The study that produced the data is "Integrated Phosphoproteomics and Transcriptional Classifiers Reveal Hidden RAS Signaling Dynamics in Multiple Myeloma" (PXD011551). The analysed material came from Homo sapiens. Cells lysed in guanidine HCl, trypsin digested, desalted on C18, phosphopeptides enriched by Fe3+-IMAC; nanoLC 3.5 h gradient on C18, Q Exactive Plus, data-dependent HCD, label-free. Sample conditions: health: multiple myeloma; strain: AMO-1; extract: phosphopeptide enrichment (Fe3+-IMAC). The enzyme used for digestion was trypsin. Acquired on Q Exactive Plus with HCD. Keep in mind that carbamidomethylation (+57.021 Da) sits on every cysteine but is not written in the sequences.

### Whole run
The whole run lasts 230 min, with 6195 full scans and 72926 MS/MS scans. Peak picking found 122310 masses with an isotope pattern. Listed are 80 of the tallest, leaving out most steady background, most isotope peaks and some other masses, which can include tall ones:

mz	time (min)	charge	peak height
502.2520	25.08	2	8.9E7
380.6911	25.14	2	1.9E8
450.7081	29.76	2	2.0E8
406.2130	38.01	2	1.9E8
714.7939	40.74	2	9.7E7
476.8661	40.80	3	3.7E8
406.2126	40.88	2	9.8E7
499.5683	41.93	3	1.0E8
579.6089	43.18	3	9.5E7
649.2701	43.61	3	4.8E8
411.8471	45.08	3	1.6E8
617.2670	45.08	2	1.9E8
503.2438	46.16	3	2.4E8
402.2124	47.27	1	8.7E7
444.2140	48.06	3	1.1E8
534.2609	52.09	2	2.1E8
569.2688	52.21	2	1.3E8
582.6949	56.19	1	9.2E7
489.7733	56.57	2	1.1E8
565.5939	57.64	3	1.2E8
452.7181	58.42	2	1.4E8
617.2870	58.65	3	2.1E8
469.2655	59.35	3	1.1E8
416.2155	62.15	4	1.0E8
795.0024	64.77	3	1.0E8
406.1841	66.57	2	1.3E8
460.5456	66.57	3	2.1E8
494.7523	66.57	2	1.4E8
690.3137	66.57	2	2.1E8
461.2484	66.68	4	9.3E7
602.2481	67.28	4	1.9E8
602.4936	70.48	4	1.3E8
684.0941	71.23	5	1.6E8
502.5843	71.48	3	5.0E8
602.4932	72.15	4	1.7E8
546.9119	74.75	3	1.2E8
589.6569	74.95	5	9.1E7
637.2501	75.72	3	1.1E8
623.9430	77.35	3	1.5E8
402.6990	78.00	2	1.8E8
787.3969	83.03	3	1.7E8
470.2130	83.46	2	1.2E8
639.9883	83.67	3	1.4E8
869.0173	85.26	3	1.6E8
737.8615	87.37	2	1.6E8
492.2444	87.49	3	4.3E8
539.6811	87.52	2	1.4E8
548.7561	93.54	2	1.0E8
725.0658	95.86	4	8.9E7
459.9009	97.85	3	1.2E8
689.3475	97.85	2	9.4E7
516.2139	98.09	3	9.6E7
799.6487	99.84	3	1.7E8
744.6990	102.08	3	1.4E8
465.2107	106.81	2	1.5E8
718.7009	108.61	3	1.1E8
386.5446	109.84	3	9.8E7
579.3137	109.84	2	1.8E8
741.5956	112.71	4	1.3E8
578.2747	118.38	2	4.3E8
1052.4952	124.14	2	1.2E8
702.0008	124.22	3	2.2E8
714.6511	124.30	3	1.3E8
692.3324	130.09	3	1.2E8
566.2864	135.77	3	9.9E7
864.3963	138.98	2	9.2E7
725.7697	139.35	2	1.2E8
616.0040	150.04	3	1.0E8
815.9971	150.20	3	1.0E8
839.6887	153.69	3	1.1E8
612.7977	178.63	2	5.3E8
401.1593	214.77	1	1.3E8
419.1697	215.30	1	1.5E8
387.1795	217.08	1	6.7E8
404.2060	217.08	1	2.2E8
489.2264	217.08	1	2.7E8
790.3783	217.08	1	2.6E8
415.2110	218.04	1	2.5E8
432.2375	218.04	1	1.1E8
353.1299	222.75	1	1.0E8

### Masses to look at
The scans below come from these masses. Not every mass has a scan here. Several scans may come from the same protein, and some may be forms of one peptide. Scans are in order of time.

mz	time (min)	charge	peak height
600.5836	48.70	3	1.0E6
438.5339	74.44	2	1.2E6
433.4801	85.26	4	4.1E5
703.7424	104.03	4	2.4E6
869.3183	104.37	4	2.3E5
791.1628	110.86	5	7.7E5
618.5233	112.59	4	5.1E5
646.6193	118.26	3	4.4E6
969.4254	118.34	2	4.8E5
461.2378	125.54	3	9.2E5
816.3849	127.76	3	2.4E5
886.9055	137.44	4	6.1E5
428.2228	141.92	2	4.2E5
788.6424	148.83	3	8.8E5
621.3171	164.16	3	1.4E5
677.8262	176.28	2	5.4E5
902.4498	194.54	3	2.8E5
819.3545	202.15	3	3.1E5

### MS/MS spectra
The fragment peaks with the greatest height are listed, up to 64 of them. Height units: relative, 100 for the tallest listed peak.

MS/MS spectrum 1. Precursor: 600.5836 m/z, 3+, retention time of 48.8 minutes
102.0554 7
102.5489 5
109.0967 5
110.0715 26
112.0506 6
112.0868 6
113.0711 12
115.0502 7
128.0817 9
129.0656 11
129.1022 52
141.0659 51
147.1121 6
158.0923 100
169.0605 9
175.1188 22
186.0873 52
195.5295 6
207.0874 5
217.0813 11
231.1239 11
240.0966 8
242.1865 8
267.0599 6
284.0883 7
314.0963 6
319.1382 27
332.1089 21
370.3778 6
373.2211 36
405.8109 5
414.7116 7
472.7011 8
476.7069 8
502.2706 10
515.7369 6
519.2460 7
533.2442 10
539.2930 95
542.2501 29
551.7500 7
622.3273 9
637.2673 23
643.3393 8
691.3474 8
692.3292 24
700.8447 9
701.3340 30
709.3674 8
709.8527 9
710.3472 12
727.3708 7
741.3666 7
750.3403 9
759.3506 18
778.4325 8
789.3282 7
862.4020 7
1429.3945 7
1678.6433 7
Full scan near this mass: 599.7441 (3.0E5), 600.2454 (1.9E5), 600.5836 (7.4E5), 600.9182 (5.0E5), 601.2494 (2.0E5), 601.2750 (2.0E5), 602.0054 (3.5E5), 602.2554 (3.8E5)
Peptide: NADSEIKHST[+79.9663]PS[+79.9663]PTR (0.50) or NADSEIKHS[+79.9663]TPS[+79.9663]PTR (0.30) or NADS[+79.9663]EIKHSTPS[+79.9663]PTR (0.05)
The site of the modification is ambiguous.
Protein: E3 SUMO-protein ligase RanBP2 (RANBP2, P49792)
Assignments (top candidate): 102.0554 = imm. E, 110.0715 = imm. H, 112.0868 = imm. R-NH3, 158.0923 = a(2), 169.0605 = b(2)-NH3, 175.1188 = y(1), 186.0873 = b(2), 217.0813 = int(SE), 242.1865 = int(IK), 284.0883 = b(3)-NH3, 314.0963 = int(DSE-H2O), 319.1382 = y(5)²⁺, 332.1089 = int(DSE), 373.2211 = y(3), 472.7011 = y(8)-H3PO4²⁺, 539.2930 = y(5)-H3PO4, 637.2673 = y(5), 701.3340 = y(12)-H3PO4²⁺

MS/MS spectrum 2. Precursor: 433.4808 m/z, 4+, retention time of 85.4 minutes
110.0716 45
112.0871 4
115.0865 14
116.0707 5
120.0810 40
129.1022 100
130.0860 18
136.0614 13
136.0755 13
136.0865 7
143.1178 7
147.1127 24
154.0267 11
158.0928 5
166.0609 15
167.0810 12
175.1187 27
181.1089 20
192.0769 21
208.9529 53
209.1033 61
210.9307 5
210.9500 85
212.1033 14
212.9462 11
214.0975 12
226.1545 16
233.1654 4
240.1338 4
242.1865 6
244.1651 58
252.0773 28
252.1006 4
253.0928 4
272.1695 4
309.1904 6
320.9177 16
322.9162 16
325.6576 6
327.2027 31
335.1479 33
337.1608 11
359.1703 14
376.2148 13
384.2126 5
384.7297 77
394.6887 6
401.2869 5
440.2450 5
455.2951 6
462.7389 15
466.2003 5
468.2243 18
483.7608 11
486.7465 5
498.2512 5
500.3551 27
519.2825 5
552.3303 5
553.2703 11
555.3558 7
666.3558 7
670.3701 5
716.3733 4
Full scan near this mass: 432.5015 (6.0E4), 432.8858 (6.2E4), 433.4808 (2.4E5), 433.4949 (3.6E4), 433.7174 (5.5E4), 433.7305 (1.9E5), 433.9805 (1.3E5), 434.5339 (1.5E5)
Peptide: AHQEKPNFIIKT[+79.9663]PK (0.99)
Protein: Histidine--tRNA ligase, mitochondrial (HARS2, P49590)
Assignments: 110.0716 = imm. H, 120.0810 = imm. F, 129.1022 = y(1)-H2O, 130.0860 = y(1)-NH3, 147.1127 = y(1), 181.1089 = a(2), 209.1033 = b(2), 226.1545 = y(2)-H2O, 244.1651 = y(2), 327.2027 = y(3)-H3PO4, 337.1608 = b(3), 359.1703 = int(PNF), 394.6887 = b(7)-NH3²⁺, 455.2951 = y(4)-H3PO4, 466.2003 = b(4), 468.2243 = b(8)-NH3²⁺, 553.2703 = y(4), 666.3558 = y(5)

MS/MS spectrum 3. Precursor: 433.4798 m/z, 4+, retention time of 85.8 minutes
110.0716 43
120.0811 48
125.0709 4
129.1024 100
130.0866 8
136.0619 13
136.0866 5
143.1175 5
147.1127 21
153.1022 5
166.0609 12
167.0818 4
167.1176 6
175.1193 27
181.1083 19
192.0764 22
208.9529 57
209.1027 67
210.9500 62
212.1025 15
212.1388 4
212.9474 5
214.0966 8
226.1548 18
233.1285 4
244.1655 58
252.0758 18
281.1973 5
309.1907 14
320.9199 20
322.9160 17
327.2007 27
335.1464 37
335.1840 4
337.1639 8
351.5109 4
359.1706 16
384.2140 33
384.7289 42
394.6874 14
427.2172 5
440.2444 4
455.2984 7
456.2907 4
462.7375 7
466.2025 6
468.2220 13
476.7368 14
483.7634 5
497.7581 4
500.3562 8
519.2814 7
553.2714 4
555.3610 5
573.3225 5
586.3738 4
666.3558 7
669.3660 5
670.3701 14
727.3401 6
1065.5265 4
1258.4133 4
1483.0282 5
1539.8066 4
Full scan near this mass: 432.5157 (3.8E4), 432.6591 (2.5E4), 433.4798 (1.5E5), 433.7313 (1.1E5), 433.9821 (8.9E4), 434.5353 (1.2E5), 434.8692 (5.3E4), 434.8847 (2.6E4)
Same precursor as scan 2 and at about the same time. Shared peaks include that scan's b(2), b(3), b(4), y(1), y(2), y(4) and y(5).
Peptide: AHQEKPNFIIKT[+79.9663]PK (0.99)
Protein: Histidine--tRNA ligase, mitochondrial (HARS2, P49590)
Assignments: 110.0716 = imm. H, 120.0811 = imm. F, 129.1024 = y(1)-H2O, 130.0866 = y(1)-NH3, 147.1127 = y(1), 181.1083 = a(2), 209.1027 = b(2), 226.1548 = y(2)-H2O, 244.1655 = y(2), 327.2007 = y(3)-H3PO4, 337.1639 = b(3), 359.1706 = int(PNF), 394.6874 = b(7)-NH3²⁺, 455.2984 = y(4)-H3PO4, 466.2025 = b(4), 468.2220 = b(8)-NH3²⁺, 476.7368 = b(8)²⁺, 553.2714 = y(4), 666.3558 = y(5)

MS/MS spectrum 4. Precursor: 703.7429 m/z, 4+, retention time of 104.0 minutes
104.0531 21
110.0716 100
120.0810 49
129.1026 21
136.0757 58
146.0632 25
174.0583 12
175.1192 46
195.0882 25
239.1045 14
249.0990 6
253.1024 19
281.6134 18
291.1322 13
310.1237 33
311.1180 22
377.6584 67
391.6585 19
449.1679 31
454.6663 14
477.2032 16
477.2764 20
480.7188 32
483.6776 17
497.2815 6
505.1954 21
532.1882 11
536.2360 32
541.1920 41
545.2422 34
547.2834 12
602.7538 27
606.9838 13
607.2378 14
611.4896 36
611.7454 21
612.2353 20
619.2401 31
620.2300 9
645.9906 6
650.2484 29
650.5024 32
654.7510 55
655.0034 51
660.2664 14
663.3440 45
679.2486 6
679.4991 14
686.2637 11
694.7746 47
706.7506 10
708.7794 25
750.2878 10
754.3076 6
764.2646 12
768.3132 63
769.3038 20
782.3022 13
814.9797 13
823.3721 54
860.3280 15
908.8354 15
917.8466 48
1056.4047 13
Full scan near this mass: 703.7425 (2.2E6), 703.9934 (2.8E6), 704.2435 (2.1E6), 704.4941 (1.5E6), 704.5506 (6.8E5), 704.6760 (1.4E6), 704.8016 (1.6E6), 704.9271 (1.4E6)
Peptide: no peptide assigned

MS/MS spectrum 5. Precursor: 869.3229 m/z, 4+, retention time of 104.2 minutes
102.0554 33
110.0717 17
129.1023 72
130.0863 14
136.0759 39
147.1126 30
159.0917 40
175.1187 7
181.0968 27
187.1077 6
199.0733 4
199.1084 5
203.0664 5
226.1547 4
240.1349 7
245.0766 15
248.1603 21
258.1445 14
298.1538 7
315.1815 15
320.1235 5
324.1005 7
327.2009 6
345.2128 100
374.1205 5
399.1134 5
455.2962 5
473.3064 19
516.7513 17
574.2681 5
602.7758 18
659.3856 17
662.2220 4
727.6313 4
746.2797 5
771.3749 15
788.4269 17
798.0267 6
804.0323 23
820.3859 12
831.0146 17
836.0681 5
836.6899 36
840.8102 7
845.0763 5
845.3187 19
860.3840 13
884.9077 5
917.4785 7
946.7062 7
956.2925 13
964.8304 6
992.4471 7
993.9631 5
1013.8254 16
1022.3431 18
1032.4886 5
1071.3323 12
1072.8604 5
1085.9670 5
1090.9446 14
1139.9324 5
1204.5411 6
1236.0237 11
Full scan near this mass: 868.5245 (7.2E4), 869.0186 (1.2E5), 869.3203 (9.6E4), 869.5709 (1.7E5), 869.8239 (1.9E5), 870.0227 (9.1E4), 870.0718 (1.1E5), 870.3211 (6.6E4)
Peptide: YCS[+79.9663]EHSVNEHEDGDGDDDEGDDEEWKPTK (0.50) or YCSEHS[+79.9663]VNEHEDGDGDDDEGDDEEWKPTK (0.45)
The site of the modification is ambiguous.
Protein: Chromosome-associated kinesin KIF4A (KIF4A, O95239)
Assignments (top candidate): 102.0554 = imm. E, 110.0717 = imm. H, 129.1023 = y(1)-H2O, 130.0863 = y(1)-NH3, 136.0759 = imm. Y, 147.1126 = y(1), 159.0917 = imm. W, 181.0968 = int(PT-H2O), 187.1077 = int(SV), 199.1084 = int(PT), 226.1547 = int(KP), 245.0766 = int(ED), 248.1603 = y(2), 315.1815 = int(WK), 324.1005 = b(2), 327.2009 = y(3)-H2O, 345.2128 = y(3), 374.1205 = int(DEE), 455.2962 = y(4)-H2O, 473.3064 = y(4), 516.7513 = y(8)²⁺, 574.2681 = y(9)²⁺, 602.7758 = y(10)²⁺, 659.3856 = y(5), 662.2220 = b(10)²⁺, 788.4269 = y(6), 845.3187 = b(7)-H3PO4, 917.4785 = y(7), 964.8304 = b(17)-H3PO4²⁺, 1013.8254 = b(17)²⁺, 1022.3431 = b(18)-H3PO4²⁺, 1032.4886 = y(8), 1071.3323 = b(18)²⁺, 1204.5411 = y(10)

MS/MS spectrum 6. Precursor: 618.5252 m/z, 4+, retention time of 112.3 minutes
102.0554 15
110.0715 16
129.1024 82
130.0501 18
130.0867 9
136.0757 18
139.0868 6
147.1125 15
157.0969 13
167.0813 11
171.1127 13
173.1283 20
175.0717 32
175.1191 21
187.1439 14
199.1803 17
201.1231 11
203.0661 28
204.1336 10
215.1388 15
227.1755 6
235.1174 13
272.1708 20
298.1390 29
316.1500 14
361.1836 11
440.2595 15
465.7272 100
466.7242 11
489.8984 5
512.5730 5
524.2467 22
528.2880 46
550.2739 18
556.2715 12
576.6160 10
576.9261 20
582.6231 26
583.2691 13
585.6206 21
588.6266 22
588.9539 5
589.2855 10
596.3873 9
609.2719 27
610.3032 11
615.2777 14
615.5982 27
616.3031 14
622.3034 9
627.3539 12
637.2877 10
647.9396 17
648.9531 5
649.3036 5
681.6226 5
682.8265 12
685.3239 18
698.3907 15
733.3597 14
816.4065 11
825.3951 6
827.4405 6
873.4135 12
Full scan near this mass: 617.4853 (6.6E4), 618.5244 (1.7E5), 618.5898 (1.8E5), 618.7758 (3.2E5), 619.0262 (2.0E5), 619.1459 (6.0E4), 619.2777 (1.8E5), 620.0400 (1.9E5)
Peptide: DSLIT[+79.9663]PHVSRSST[+79.9663]PRESPCGK (0.20) or DSLITPHVS[+79.9663]RSST[+79.9663]PRESPCGK (0.15) or DSLITPHVSRS[+79.9663]ST[+79.9663]PRESPCGK (0.10) or DSLITPHVSRSS[+79.9663]T[+79.9663]PRESPCGK (0.05)
The site of the modification is ambiguous.
Protein: E3 SUMO-protein ligase RanBP2 (RANBP2, P49792) (or a close relative), if the peptide is right
Assignments (top candidate): 102.0554 = imm. E, 110.0715 = imm. H, 129.1024 = y(1)-H2O, 130.0867 = y(1)-NH3, 147.1125 = y(1), 175.0717 = a(2), 203.0661 = b(2), 204.1336 = y(2), 298.1390 = b(3)-H2O, 316.1500 = b(3), 465.7272 = y(8)²⁺, 681.6226 = y(17)³⁺

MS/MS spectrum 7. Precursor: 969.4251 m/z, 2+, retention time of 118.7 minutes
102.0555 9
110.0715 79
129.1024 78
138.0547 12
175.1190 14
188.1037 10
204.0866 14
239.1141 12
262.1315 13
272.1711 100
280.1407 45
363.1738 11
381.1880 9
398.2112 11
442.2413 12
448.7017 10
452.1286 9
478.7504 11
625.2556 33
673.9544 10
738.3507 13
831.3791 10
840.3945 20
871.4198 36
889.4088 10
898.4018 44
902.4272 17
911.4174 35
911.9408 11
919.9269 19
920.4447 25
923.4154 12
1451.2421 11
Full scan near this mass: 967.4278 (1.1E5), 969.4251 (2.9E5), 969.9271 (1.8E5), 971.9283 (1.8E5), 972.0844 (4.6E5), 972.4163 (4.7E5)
Peptide: AAHTEDINACTLTTS[+79.9663]PR (0.95)
Protein: RAF proto-oncogene serine/threonine-protein kinase (RAF1, P04049)
Assignments: 102.0555 = imm. E, 110.0715 = imm. H, 175.1190 = y(1), 239.1141 = int(HT), 262.1315 = b(3)-H2O, 272.1711 = y(2), 280.1407 = b(3), 363.1738 = b(4)-H2O, 381.1880 = b(4), 442.2413 = y(4)-H3PO4, 625.2556 = b(6), 738.3507 = b(7), 898.4018 = y(15)²⁺, 920.4447 = p-H3PO4²⁺, 923.4154 = b(9)

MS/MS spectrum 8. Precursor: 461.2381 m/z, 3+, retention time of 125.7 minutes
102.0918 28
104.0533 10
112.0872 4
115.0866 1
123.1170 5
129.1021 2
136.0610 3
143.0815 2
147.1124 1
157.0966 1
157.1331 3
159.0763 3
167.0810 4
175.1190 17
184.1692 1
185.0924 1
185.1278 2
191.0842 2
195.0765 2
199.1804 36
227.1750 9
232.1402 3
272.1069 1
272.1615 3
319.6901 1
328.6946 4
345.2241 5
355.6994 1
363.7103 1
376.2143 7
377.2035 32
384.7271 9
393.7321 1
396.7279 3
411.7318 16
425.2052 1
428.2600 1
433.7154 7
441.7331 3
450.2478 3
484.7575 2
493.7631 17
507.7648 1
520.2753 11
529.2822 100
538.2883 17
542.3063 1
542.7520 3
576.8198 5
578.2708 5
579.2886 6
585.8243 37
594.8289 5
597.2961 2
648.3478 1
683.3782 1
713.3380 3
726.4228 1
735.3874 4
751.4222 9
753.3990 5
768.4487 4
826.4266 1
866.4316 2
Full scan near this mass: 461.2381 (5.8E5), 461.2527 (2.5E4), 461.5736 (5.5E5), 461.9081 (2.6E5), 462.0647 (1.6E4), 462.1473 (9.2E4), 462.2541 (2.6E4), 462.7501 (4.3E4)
Peptide: ILASMPSRT[+79.9663]IGR (0.55) or ILASMPS[+79.9663]RTIGR (0.45)
The site of the modification is ambiguous.
Protein: Transmembrane channel-like protein 6 (TMC6, Q7Z403)
Assignments (top candidate): 104.0533 = imm. M, 112.0872 = imm. R-NH3, 157.0966 = int(PS-CO), 157.1331 = int(LA-CO), 159.0763 = int(AS), 167.0810 = int(PS-H2O), 175.1190 = y(1), 185.0924 = int(PS), 185.1278 = int(LA), 199.1804 = a(2), 227.1750 = b(2), 232.1402 = y(2), 272.1615 = int(LAS), 345.2241 = y(3), 384.7271 = y(7)-H3PO4²⁺, 425.2052 = y(7)-NH3²⁺, 428.2600 = y(4)-H3PO4, 433.7154 = y(7)²⁺, 450.2478 = y(8)-H3PO4²⁺, 493.7631 = y(9)-H3PO4²⁺, 529.2822 = y(10)-H3PO4²⁺, 542.7520 = y(9)²⁺, 578.2708 = y(10)²⁺, 585.8243 = y(11)-H3PO4²⁺, 768.4487 = y(7)-H3PO4, 866.4316 = y(7)

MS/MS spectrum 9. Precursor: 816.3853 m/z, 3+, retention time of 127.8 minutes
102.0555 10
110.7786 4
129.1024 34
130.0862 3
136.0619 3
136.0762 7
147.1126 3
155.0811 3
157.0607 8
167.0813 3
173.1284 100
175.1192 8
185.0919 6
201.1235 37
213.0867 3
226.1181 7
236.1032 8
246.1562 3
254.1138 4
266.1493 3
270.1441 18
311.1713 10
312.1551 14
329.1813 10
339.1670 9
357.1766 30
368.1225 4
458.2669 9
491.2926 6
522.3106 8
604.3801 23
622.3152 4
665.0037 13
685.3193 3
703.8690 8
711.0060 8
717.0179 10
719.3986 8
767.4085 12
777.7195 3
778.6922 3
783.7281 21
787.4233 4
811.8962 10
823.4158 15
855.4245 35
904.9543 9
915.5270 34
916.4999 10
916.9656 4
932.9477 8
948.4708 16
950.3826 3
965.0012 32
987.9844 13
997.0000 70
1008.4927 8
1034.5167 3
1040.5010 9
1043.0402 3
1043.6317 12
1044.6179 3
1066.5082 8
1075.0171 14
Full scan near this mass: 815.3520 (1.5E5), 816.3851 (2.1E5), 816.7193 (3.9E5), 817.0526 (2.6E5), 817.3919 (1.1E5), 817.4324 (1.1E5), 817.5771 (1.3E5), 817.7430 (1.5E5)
Peptide: SIS[+79.9663]SPSVSSETM[+15.9949]DKPVDLSTRK (0.90) or SISS[+79.9663]PSVSSETM[+15.9949]DKPVDLSTRK (0.10)
The site of the modification is ambiguous.
Protein: E3 SUMO-protein ligase RanBP2 (RANBP2, P49792)
Assignments (top candidate): 102.0555 = imm. E, 129.1024 = y(1)-H2O, 130.0862 = y(1)-NH3, 147.1126 = y(1), 167.0813 = int(SP-H2O), 173.1284 = a(2), 185.0919 = int(SP), 201.1235 = b(2), 270.1441 = b(3)-H3PO4, 312.1551 = int(PVD), 357.1766 = b(4)-H3PO4, 368.1225 = b(3), 458.2669 = y(8)²⁺, 491.2926 = y(4), 522.3106 = y(9)²⁺, 604.3801 = y(5), 703.8690 = y(12)²⁺, 719.3986 = y(6), 783.7281 = p-H3PO4³⁺, 811.8962 = y(14)²⁺, 855.4245 = y(15)²⁺, 904.9543 = y(16)²⁺, 915.5270 = y(8), 948.4708 = y(17)²⁺, 965.0012 = y(18)-CH4SO²⁺, 987.9844 = y(18)-H2O²⁺, 997.0000 = y(18)²⁺, 1040.5010 = y(19)²⁺, 1043.6317 = y(9), 1075.0171 = y(20)-H3PO4²⁺

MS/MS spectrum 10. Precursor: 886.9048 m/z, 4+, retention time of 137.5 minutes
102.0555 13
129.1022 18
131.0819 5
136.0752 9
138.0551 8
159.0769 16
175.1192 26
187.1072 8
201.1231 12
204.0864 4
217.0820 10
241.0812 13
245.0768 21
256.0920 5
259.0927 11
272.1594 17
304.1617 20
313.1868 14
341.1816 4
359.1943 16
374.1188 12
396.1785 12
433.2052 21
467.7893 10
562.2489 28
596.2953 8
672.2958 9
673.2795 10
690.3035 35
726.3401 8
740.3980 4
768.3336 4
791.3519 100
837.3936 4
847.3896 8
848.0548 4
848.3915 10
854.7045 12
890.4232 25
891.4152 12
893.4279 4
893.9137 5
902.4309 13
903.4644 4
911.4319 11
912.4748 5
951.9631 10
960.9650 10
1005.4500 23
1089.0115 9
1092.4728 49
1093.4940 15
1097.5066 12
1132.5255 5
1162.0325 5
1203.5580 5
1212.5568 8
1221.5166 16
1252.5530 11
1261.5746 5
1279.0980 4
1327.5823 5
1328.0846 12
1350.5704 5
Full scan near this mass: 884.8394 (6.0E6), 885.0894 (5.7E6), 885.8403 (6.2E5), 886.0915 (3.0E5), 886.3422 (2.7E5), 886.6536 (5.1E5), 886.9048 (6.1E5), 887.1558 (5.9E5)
Peptide: SALSPSKS[+79.9663]PAKLNQSGTSVGTDEESDVTQEEER at M+1 (0.50) or SALSPSKSPAKLNQS[+79.9663]GTSVGTDEESDVTQEEER at M+1 (0.15) or SALSPS[+79.9663]KSPAKLNQSGTSVGTDEESDVTQEEER at M+1 (0.10) or SALSPSKSPAKLNQSGTS[+79.9663]VGTDEESDVTQEEER at M+1 (0.05)
The site of the modification is ambiguous.
Protein: E3 SUMO-protein ligase RanBP2 (RANBP2, P49792) (or a close relative), if the peptide is right
Assignments (top candidate): 102.0555 = imm. E, 131.0819 = a(2), 159.0769 = b(2), 175.1192 = y(1), 187.1072 = int(SV), 201.1231 = int(LS), 217.0820 = int(TD), 241.0812 = int(EE-H2O), 245.0768 = int(DE), 259.0927 = int(EE), 272.1594 = b(3), 304.1617 = y(2), 313.1868 = int(PSK), 341.1816 = b(4)-H2O, 359.1943 = b(4), 374.1188 = int(DEE), 396.1785 = y(6)²⁺, 433.2052 = y(3), 562.2489 = y(4), 672.2958 = y(5)-H2O, 673.2795 = y(5)-NH3, 690.3035 = y(5), 740.3980 = b(8)-H3PO4, 791.3519 = y(6), 890.4232 = y(7), 902.4309 = b(18)-H2O²⁺, 911.4319 = b(18)²⁺, 951.9631 = b(19)-H2O²⁺, 960.9650 = b(19)²⁺, 1005.4500 = y(8), 1089.0115 = b(22)-NH3²⁺, 1092.4728 = y(9), 1097.5066 = b(22)²⁺, 1162.0325 = b(23)²⁺, 1221.5166 = y(10), 1261.5746 = b(25)-NH3²⁺, 1327.5823 = b(26)²⁺, 1328.0846 = b(26)²⁺ M+1, 1350.5704 = y(11)

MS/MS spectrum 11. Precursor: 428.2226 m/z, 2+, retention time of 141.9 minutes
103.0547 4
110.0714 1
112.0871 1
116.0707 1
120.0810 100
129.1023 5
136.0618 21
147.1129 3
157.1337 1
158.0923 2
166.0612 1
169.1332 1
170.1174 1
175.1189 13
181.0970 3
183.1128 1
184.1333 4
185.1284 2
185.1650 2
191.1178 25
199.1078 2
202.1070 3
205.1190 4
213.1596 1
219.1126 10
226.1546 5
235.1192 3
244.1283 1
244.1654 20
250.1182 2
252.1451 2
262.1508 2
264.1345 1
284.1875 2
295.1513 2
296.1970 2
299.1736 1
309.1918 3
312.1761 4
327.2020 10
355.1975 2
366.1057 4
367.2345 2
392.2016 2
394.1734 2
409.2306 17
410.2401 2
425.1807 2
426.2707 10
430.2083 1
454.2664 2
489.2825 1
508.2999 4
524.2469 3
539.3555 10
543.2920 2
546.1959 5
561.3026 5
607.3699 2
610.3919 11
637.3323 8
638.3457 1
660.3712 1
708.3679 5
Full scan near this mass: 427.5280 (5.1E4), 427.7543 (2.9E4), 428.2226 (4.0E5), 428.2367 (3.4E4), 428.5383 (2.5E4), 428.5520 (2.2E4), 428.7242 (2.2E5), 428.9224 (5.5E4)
Peptide: FALVT[+79.9663]PK (0.99)
Protein: E3 SUMO-protein ligase RanBP2 (RANBP2, P49792)
Assignments: 120.0810 = imm. F, 129.1023 = y(1)-H2O, 147.1129 = y(1), 157.1337 = int(AL-CO), 185.1284 = int(AL), 185.1650 = int(LV-CO), 191.1178 = a(2), 213.1596 = int(LV), 219.1126 = b(2), 226.1546 = y(2)-H2O, 244.1654 = y(2), 327.2020 = y(3)-H3PO4, 394.1734 = int(LVT[+79.9663]), 425.1807 = y(3), 426.2707 = y(4)-H3PO4, 524.2469 = y(4), 539.3555 = y(5)-H3PO4, 610.3919 = y(6)-H3PO4, 637.3323 = y(5), 708.3679 = y(6)

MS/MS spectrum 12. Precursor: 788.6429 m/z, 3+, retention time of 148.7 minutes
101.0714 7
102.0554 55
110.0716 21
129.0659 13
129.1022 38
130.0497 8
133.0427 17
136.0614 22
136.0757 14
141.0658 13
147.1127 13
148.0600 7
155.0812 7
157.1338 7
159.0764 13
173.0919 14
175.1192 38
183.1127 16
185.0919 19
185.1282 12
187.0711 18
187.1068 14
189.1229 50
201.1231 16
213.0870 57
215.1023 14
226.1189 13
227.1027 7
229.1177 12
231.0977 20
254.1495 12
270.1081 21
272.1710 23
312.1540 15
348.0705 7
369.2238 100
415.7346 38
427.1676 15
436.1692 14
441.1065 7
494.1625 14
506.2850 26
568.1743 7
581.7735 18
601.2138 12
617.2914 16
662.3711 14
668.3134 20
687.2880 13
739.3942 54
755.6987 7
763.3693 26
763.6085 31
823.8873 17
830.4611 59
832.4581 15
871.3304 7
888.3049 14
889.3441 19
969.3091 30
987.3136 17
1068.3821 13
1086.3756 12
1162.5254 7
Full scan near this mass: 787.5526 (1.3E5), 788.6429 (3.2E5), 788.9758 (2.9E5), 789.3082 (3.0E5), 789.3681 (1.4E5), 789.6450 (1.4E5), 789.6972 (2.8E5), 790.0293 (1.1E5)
Peptide: ECRTS[+79.9663]ASDVDADNNCLGTEVA (0.50) or ECRT[+79.9663]SASDVDADNNCLGTEVA (0.25) or ECRTSAS[+79.9663]DVDADNNCLGTEVA (0.15)
The site of the modification is ambiguous.
Protein: Semaphorin-4A (SEMA4A, Q9H3S1)
Assignments (top candidate): 102.0554 = a(1), 133.0427 = imm. C(cam), 189.1229 = y(2), 494.1625 = b(8)²⁺, 601.2138 = b(10)²⁺, 687.2880 = b(6)-H3PO4, 888.3049 = b(15)²⁺, 889.3441 = b(8)-H3PO4, 969.3091 = b(8)-H2O, 987.3136 = b(8), 1068.3821 = b(9)-H2O, 1086.3756 = b(9)

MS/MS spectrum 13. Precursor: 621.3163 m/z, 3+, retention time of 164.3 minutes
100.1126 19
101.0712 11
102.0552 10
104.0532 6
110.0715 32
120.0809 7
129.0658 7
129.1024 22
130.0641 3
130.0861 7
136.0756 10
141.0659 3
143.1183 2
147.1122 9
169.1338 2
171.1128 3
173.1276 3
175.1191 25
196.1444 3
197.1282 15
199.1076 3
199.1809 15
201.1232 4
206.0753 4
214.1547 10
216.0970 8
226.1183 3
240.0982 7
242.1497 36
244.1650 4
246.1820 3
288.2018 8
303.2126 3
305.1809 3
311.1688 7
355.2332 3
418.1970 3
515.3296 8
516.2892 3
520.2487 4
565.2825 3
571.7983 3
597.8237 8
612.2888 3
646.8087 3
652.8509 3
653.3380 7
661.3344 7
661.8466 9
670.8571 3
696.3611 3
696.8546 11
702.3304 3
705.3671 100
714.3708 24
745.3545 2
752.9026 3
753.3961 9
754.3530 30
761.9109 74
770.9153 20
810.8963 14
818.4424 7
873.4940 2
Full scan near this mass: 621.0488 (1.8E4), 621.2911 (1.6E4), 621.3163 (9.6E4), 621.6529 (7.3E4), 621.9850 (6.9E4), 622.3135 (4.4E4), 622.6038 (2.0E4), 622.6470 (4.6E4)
Peptide: GAIISQYYNRT[+79.9663]VQLR (0.99)
Protein: Transmembrane channel-like protein 6 (TMC6, Q7Z403)
Assignments: 101.0712 = a(2), 129.0658 = b(2), 136.0756 = imm. Y, 173.1276 = int(IS-CO), 175.1191 = y(1), 201.1232 = int(IS), 214.1547 = a(3), 216.0970 = int(SQ), 242.1497 = b(3), 288.2018 = y(2), 355.2332 = b(4), 515.3296 = y(4), 516.2892 = y(8)-H3PO4²⁺, 565.2825 = y(8)²⁺, 597.8237 = y(9)-H3PO4²⁺, 646.8087 = y(9)²⁺, 661.8466 = y(10)-H3PO4²⁺, 702.3304 = y(10)-NH3²⁺, 705.3671 = y(11)-H3PO4²⁺, 745.3545 = y(11)-H2O²⁺, 754.3530 = y(11)²⁺, 761.9109 = y(12)-H3PO4²⁺, 810.8963 = y(12)²⁺, 818.4424 = y(13)-H3PO4²⁺

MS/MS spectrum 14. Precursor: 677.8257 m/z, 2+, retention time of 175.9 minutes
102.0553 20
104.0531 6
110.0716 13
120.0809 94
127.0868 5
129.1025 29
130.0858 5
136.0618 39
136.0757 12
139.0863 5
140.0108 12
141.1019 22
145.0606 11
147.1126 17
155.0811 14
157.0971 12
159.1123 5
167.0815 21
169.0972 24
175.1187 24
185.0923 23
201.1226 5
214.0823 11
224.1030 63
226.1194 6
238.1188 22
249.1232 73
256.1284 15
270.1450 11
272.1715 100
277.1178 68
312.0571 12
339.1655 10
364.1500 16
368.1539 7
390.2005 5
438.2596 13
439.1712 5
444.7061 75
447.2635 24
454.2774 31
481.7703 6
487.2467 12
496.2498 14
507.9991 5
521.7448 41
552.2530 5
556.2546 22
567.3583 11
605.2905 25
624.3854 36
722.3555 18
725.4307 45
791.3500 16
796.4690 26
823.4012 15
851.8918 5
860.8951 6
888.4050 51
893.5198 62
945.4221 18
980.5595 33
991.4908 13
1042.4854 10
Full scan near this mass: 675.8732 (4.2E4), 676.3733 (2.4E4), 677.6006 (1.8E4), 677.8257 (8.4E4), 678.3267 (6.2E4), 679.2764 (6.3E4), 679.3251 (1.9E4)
Peptide: FESPATGILS[+79.9663]PR (0.99)
Protein: E3 SUMO-protein ligase RanBP2 (RANBP2, P49792)
Assignments: 102.0553 = imm. E, 120.0809 = imm. F, 141.1019 = int(PA-CO), 157.0971 = int(SP-CO), 167.0815 = int(SP-H2O), 169.0972 = int(PA), 175.1187 = y(1), 185.0923 = int(SP), 238.1188 = int(SPA-H2O), 249.1232 = a(2), 256.1284 = int(SPA), 270.1450 = int(PAT), 272.1715 = y(2), 277.1178 = b(2), 364.1500 = b(3), 439.1712 = y(3), 447.2635 = y(9)-H3PO4²⁺, 454.2774 = y(4)-H3PO4, 487.2467 = y(9)-H2O²⁺, 496.2498 = y(9)²⁺, 552.2530 = y(4), 567.3583 = y(5)-H3PO4, 624.3854 = y(6)-H3PO4, 722.3555 = y(6), 725.4307 = y(7)-H3PO4, 796.4690 = y(8)-H3PO4, 823.4012 = y(7), 893.5198 = y(9)-H3PO4, 980.5595 = y(10)-H3PO4, 991.4908 = y(9)

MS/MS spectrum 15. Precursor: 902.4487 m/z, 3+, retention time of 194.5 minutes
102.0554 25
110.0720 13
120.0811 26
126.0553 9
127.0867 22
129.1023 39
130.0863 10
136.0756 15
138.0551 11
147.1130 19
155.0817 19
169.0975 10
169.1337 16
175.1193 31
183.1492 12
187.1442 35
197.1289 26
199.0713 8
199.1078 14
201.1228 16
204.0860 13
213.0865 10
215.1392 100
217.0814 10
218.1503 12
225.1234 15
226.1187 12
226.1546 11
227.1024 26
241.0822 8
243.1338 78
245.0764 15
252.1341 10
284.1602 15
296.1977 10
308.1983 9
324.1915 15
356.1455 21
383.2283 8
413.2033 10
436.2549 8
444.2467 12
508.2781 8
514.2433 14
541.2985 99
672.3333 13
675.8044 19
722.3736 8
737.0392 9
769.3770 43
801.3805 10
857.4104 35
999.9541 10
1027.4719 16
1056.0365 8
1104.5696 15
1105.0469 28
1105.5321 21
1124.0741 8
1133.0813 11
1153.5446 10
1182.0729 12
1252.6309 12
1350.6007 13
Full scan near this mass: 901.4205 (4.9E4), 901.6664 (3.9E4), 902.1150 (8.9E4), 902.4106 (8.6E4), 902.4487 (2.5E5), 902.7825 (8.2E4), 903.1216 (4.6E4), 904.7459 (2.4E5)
Peptide: ELVGPPLAETVFTPKTS[+79.9663]PENVQDR at M+1 (0.85) or ELVGPPLAETVFTPKT[+79.9663]SPENVQDR at M+1 (0.05)
The site of the modification is ambiguous.
Protein: E3 SUMO-protein ligase RanBP2 (RANBP2, P49792)
Assignments (top candidate): 102.0554 = a(1), 120.0811 = imm. F, 127.0867 = int(GP-CO), 155.0817 = int(GP), 175.1193 = y(1), 199.1078 = int(TP), 201.1228 = int(TV), 215.1392 = a(2), 225.1234 = b(2)-H2O, 226.1546 = int(PK), 227.1024 = int(PE), 243.1338 = b(2), 252.1341 = int(GPP), 308.1983 = int(PPL), 324.1915 = b(3)-H2O, 508.2781 = int(PPLAE), 514.2433 = y(9)-H3PO4²⁺, 675.8044 = y(11)²⁺, 857.4104 = y(7), 999.9541 = y(17)²⁺, 1027.4719 = y(9)-H3PO4, 1056.0365 = y(19)-H3PO4²⁺, 1104.5696 = y(20)-H3PO4²⁺, 1105.0469 = y(19)²⁺, 1133.0813 = y(21)-H3PO4²⁺, 1153.5446 = y(20)²⁺, 1182.0729 = y(21)²⁺, 1252.6309 = y(11)-H3PO4, 1350.6007 = y(11)

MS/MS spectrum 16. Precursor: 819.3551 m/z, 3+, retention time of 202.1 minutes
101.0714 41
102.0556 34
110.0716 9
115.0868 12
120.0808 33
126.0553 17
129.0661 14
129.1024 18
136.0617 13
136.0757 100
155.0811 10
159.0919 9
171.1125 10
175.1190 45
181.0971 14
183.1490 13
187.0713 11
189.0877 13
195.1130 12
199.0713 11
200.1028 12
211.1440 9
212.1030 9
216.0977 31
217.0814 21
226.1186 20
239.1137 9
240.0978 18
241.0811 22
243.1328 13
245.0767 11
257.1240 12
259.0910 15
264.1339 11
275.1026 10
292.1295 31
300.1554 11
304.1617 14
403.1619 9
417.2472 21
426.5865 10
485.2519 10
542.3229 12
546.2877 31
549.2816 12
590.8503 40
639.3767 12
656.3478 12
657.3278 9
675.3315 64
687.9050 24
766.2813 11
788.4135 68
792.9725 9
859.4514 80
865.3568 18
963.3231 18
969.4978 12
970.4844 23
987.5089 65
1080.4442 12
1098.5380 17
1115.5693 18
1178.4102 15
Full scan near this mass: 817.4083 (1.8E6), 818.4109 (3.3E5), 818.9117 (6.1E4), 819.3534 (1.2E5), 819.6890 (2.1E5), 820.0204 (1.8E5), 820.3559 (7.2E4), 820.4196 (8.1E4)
Peptide: SES[+79.9663]PDHMVSQYQQALEEIER (0.98)
Protein: MORC family CW-type zinc finger protein 3 (MORC3, Q14149)
Assignments: 101.0714 = imm. Q, 102.0556 = imm. E, 110.0716 = imm. H, 136.0757 = imm. Y, 175.1190 = y(1), 189.0877 = a(2), 199.0713 = b(2)-H2O, 200.1028 = int(QA), 216.0977 = int(SQ), 217.0814 = b(2), 241.0811 = int(EE-H2O), 243.1328 = int(LE), 257.1240 = int(QQ), 259.0910 = int(EE), 264.1339 = int(QY-CO), 292.1295 = int(QY), 304.1617 = y(2), 417.2472 = y(3), 485.2519 = y(8)-H2O²⁺, 546.2877 = y(4), 549.2816 = y(9)-H2O²⁺, 675.3315 = y(5), 766.2813 = b(7)-H3PO4, 788.4135 = y(6), 859.4514 = y(7), 865.3568 = b(8)-H3PO4, 963.3231 = b(8), 969.4978 = y(8)-H2O, 970.4844 = y(8)-NH3, 987.5089 = y(8), 1080.4442 = b(10)-H3PO4, 1098.5380 = y(9)-NH3, 1115.5693 = y(9), 1178.4102 = b(10)

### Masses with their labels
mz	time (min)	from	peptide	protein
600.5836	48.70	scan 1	NADSEIKHST[+79.9663]PS[+79.9663]PTR (site uncertain)	RANBP2
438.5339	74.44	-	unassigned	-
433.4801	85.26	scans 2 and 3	AHQEKPNFIIKT[+79.9663]PK	HARS2
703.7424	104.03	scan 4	unassigned	-
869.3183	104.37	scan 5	YCS[+79.9663]EHSVNEHEDGDGDDDEGDDEEWKPTK (site uncertain)	KIF4A
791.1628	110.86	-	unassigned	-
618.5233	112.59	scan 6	DSLIT[+79.9663]PHVSRSST[+79.9663]PRESPCGK (only a guess)	RANBP2 (or a close relative), if the peptide is right
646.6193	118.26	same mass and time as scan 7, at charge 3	AAHTEDINACTLTTS[+79.9663]PR	RAF1
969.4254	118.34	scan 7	AAHTEDINACTLTTS[+79.9663]PR	RAF1
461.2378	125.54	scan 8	ILASMPSRT[+79.9663]IGR (site uncertain)	TMC6
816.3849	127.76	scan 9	SIS[+79.9663]SPSVSSETM[+15.9949]DKPVDLSTRK (site uncertain)	RANBP2
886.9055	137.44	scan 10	SALSPSKS[+79.9663]PAKLNQSGTSVGTDEESDVTQEEER at M+1 (uncertain)	RANBP2 (or a close relative), if the peptide is right
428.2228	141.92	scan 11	FALVT[+79.9663]PK	RANBP2
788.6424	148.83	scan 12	ECRTS[+79.9663]ASDVDADNNCLGTEVA (site uncertain)	SEMA4A
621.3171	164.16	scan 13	GAIISQYYNRT[+79.9663]VQLR	TMC6
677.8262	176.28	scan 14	FESPATGILS[+79.9663]PR	RANBP2
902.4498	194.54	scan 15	ELVGPPLAETVFTPKTS[+79.9663]PENVQDR at M+1 (site uncertain)	RANBP2
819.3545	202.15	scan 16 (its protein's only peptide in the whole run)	SES[+79.9663]PDHMVSQYQQALEEIER	MORC3 (rests on one peptide)

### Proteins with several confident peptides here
- Scans 1, 9, 11, 14 and 15: 5 peptides of E3 SUMO-protein ligase RanBP2 (RANBP2, P49792). These scans cover residues 770-784, 946-957, 1384-1414 and 2802-2823 of its 3224 residues. Scans 6 and 10 may belong here too.
- Scans 8 and 13: 2 peptides of Transmembrane channel-like protein 6 (TMC6, Q7Z403). These scans cover residues 81-92 and 95-109 of its 805 residues.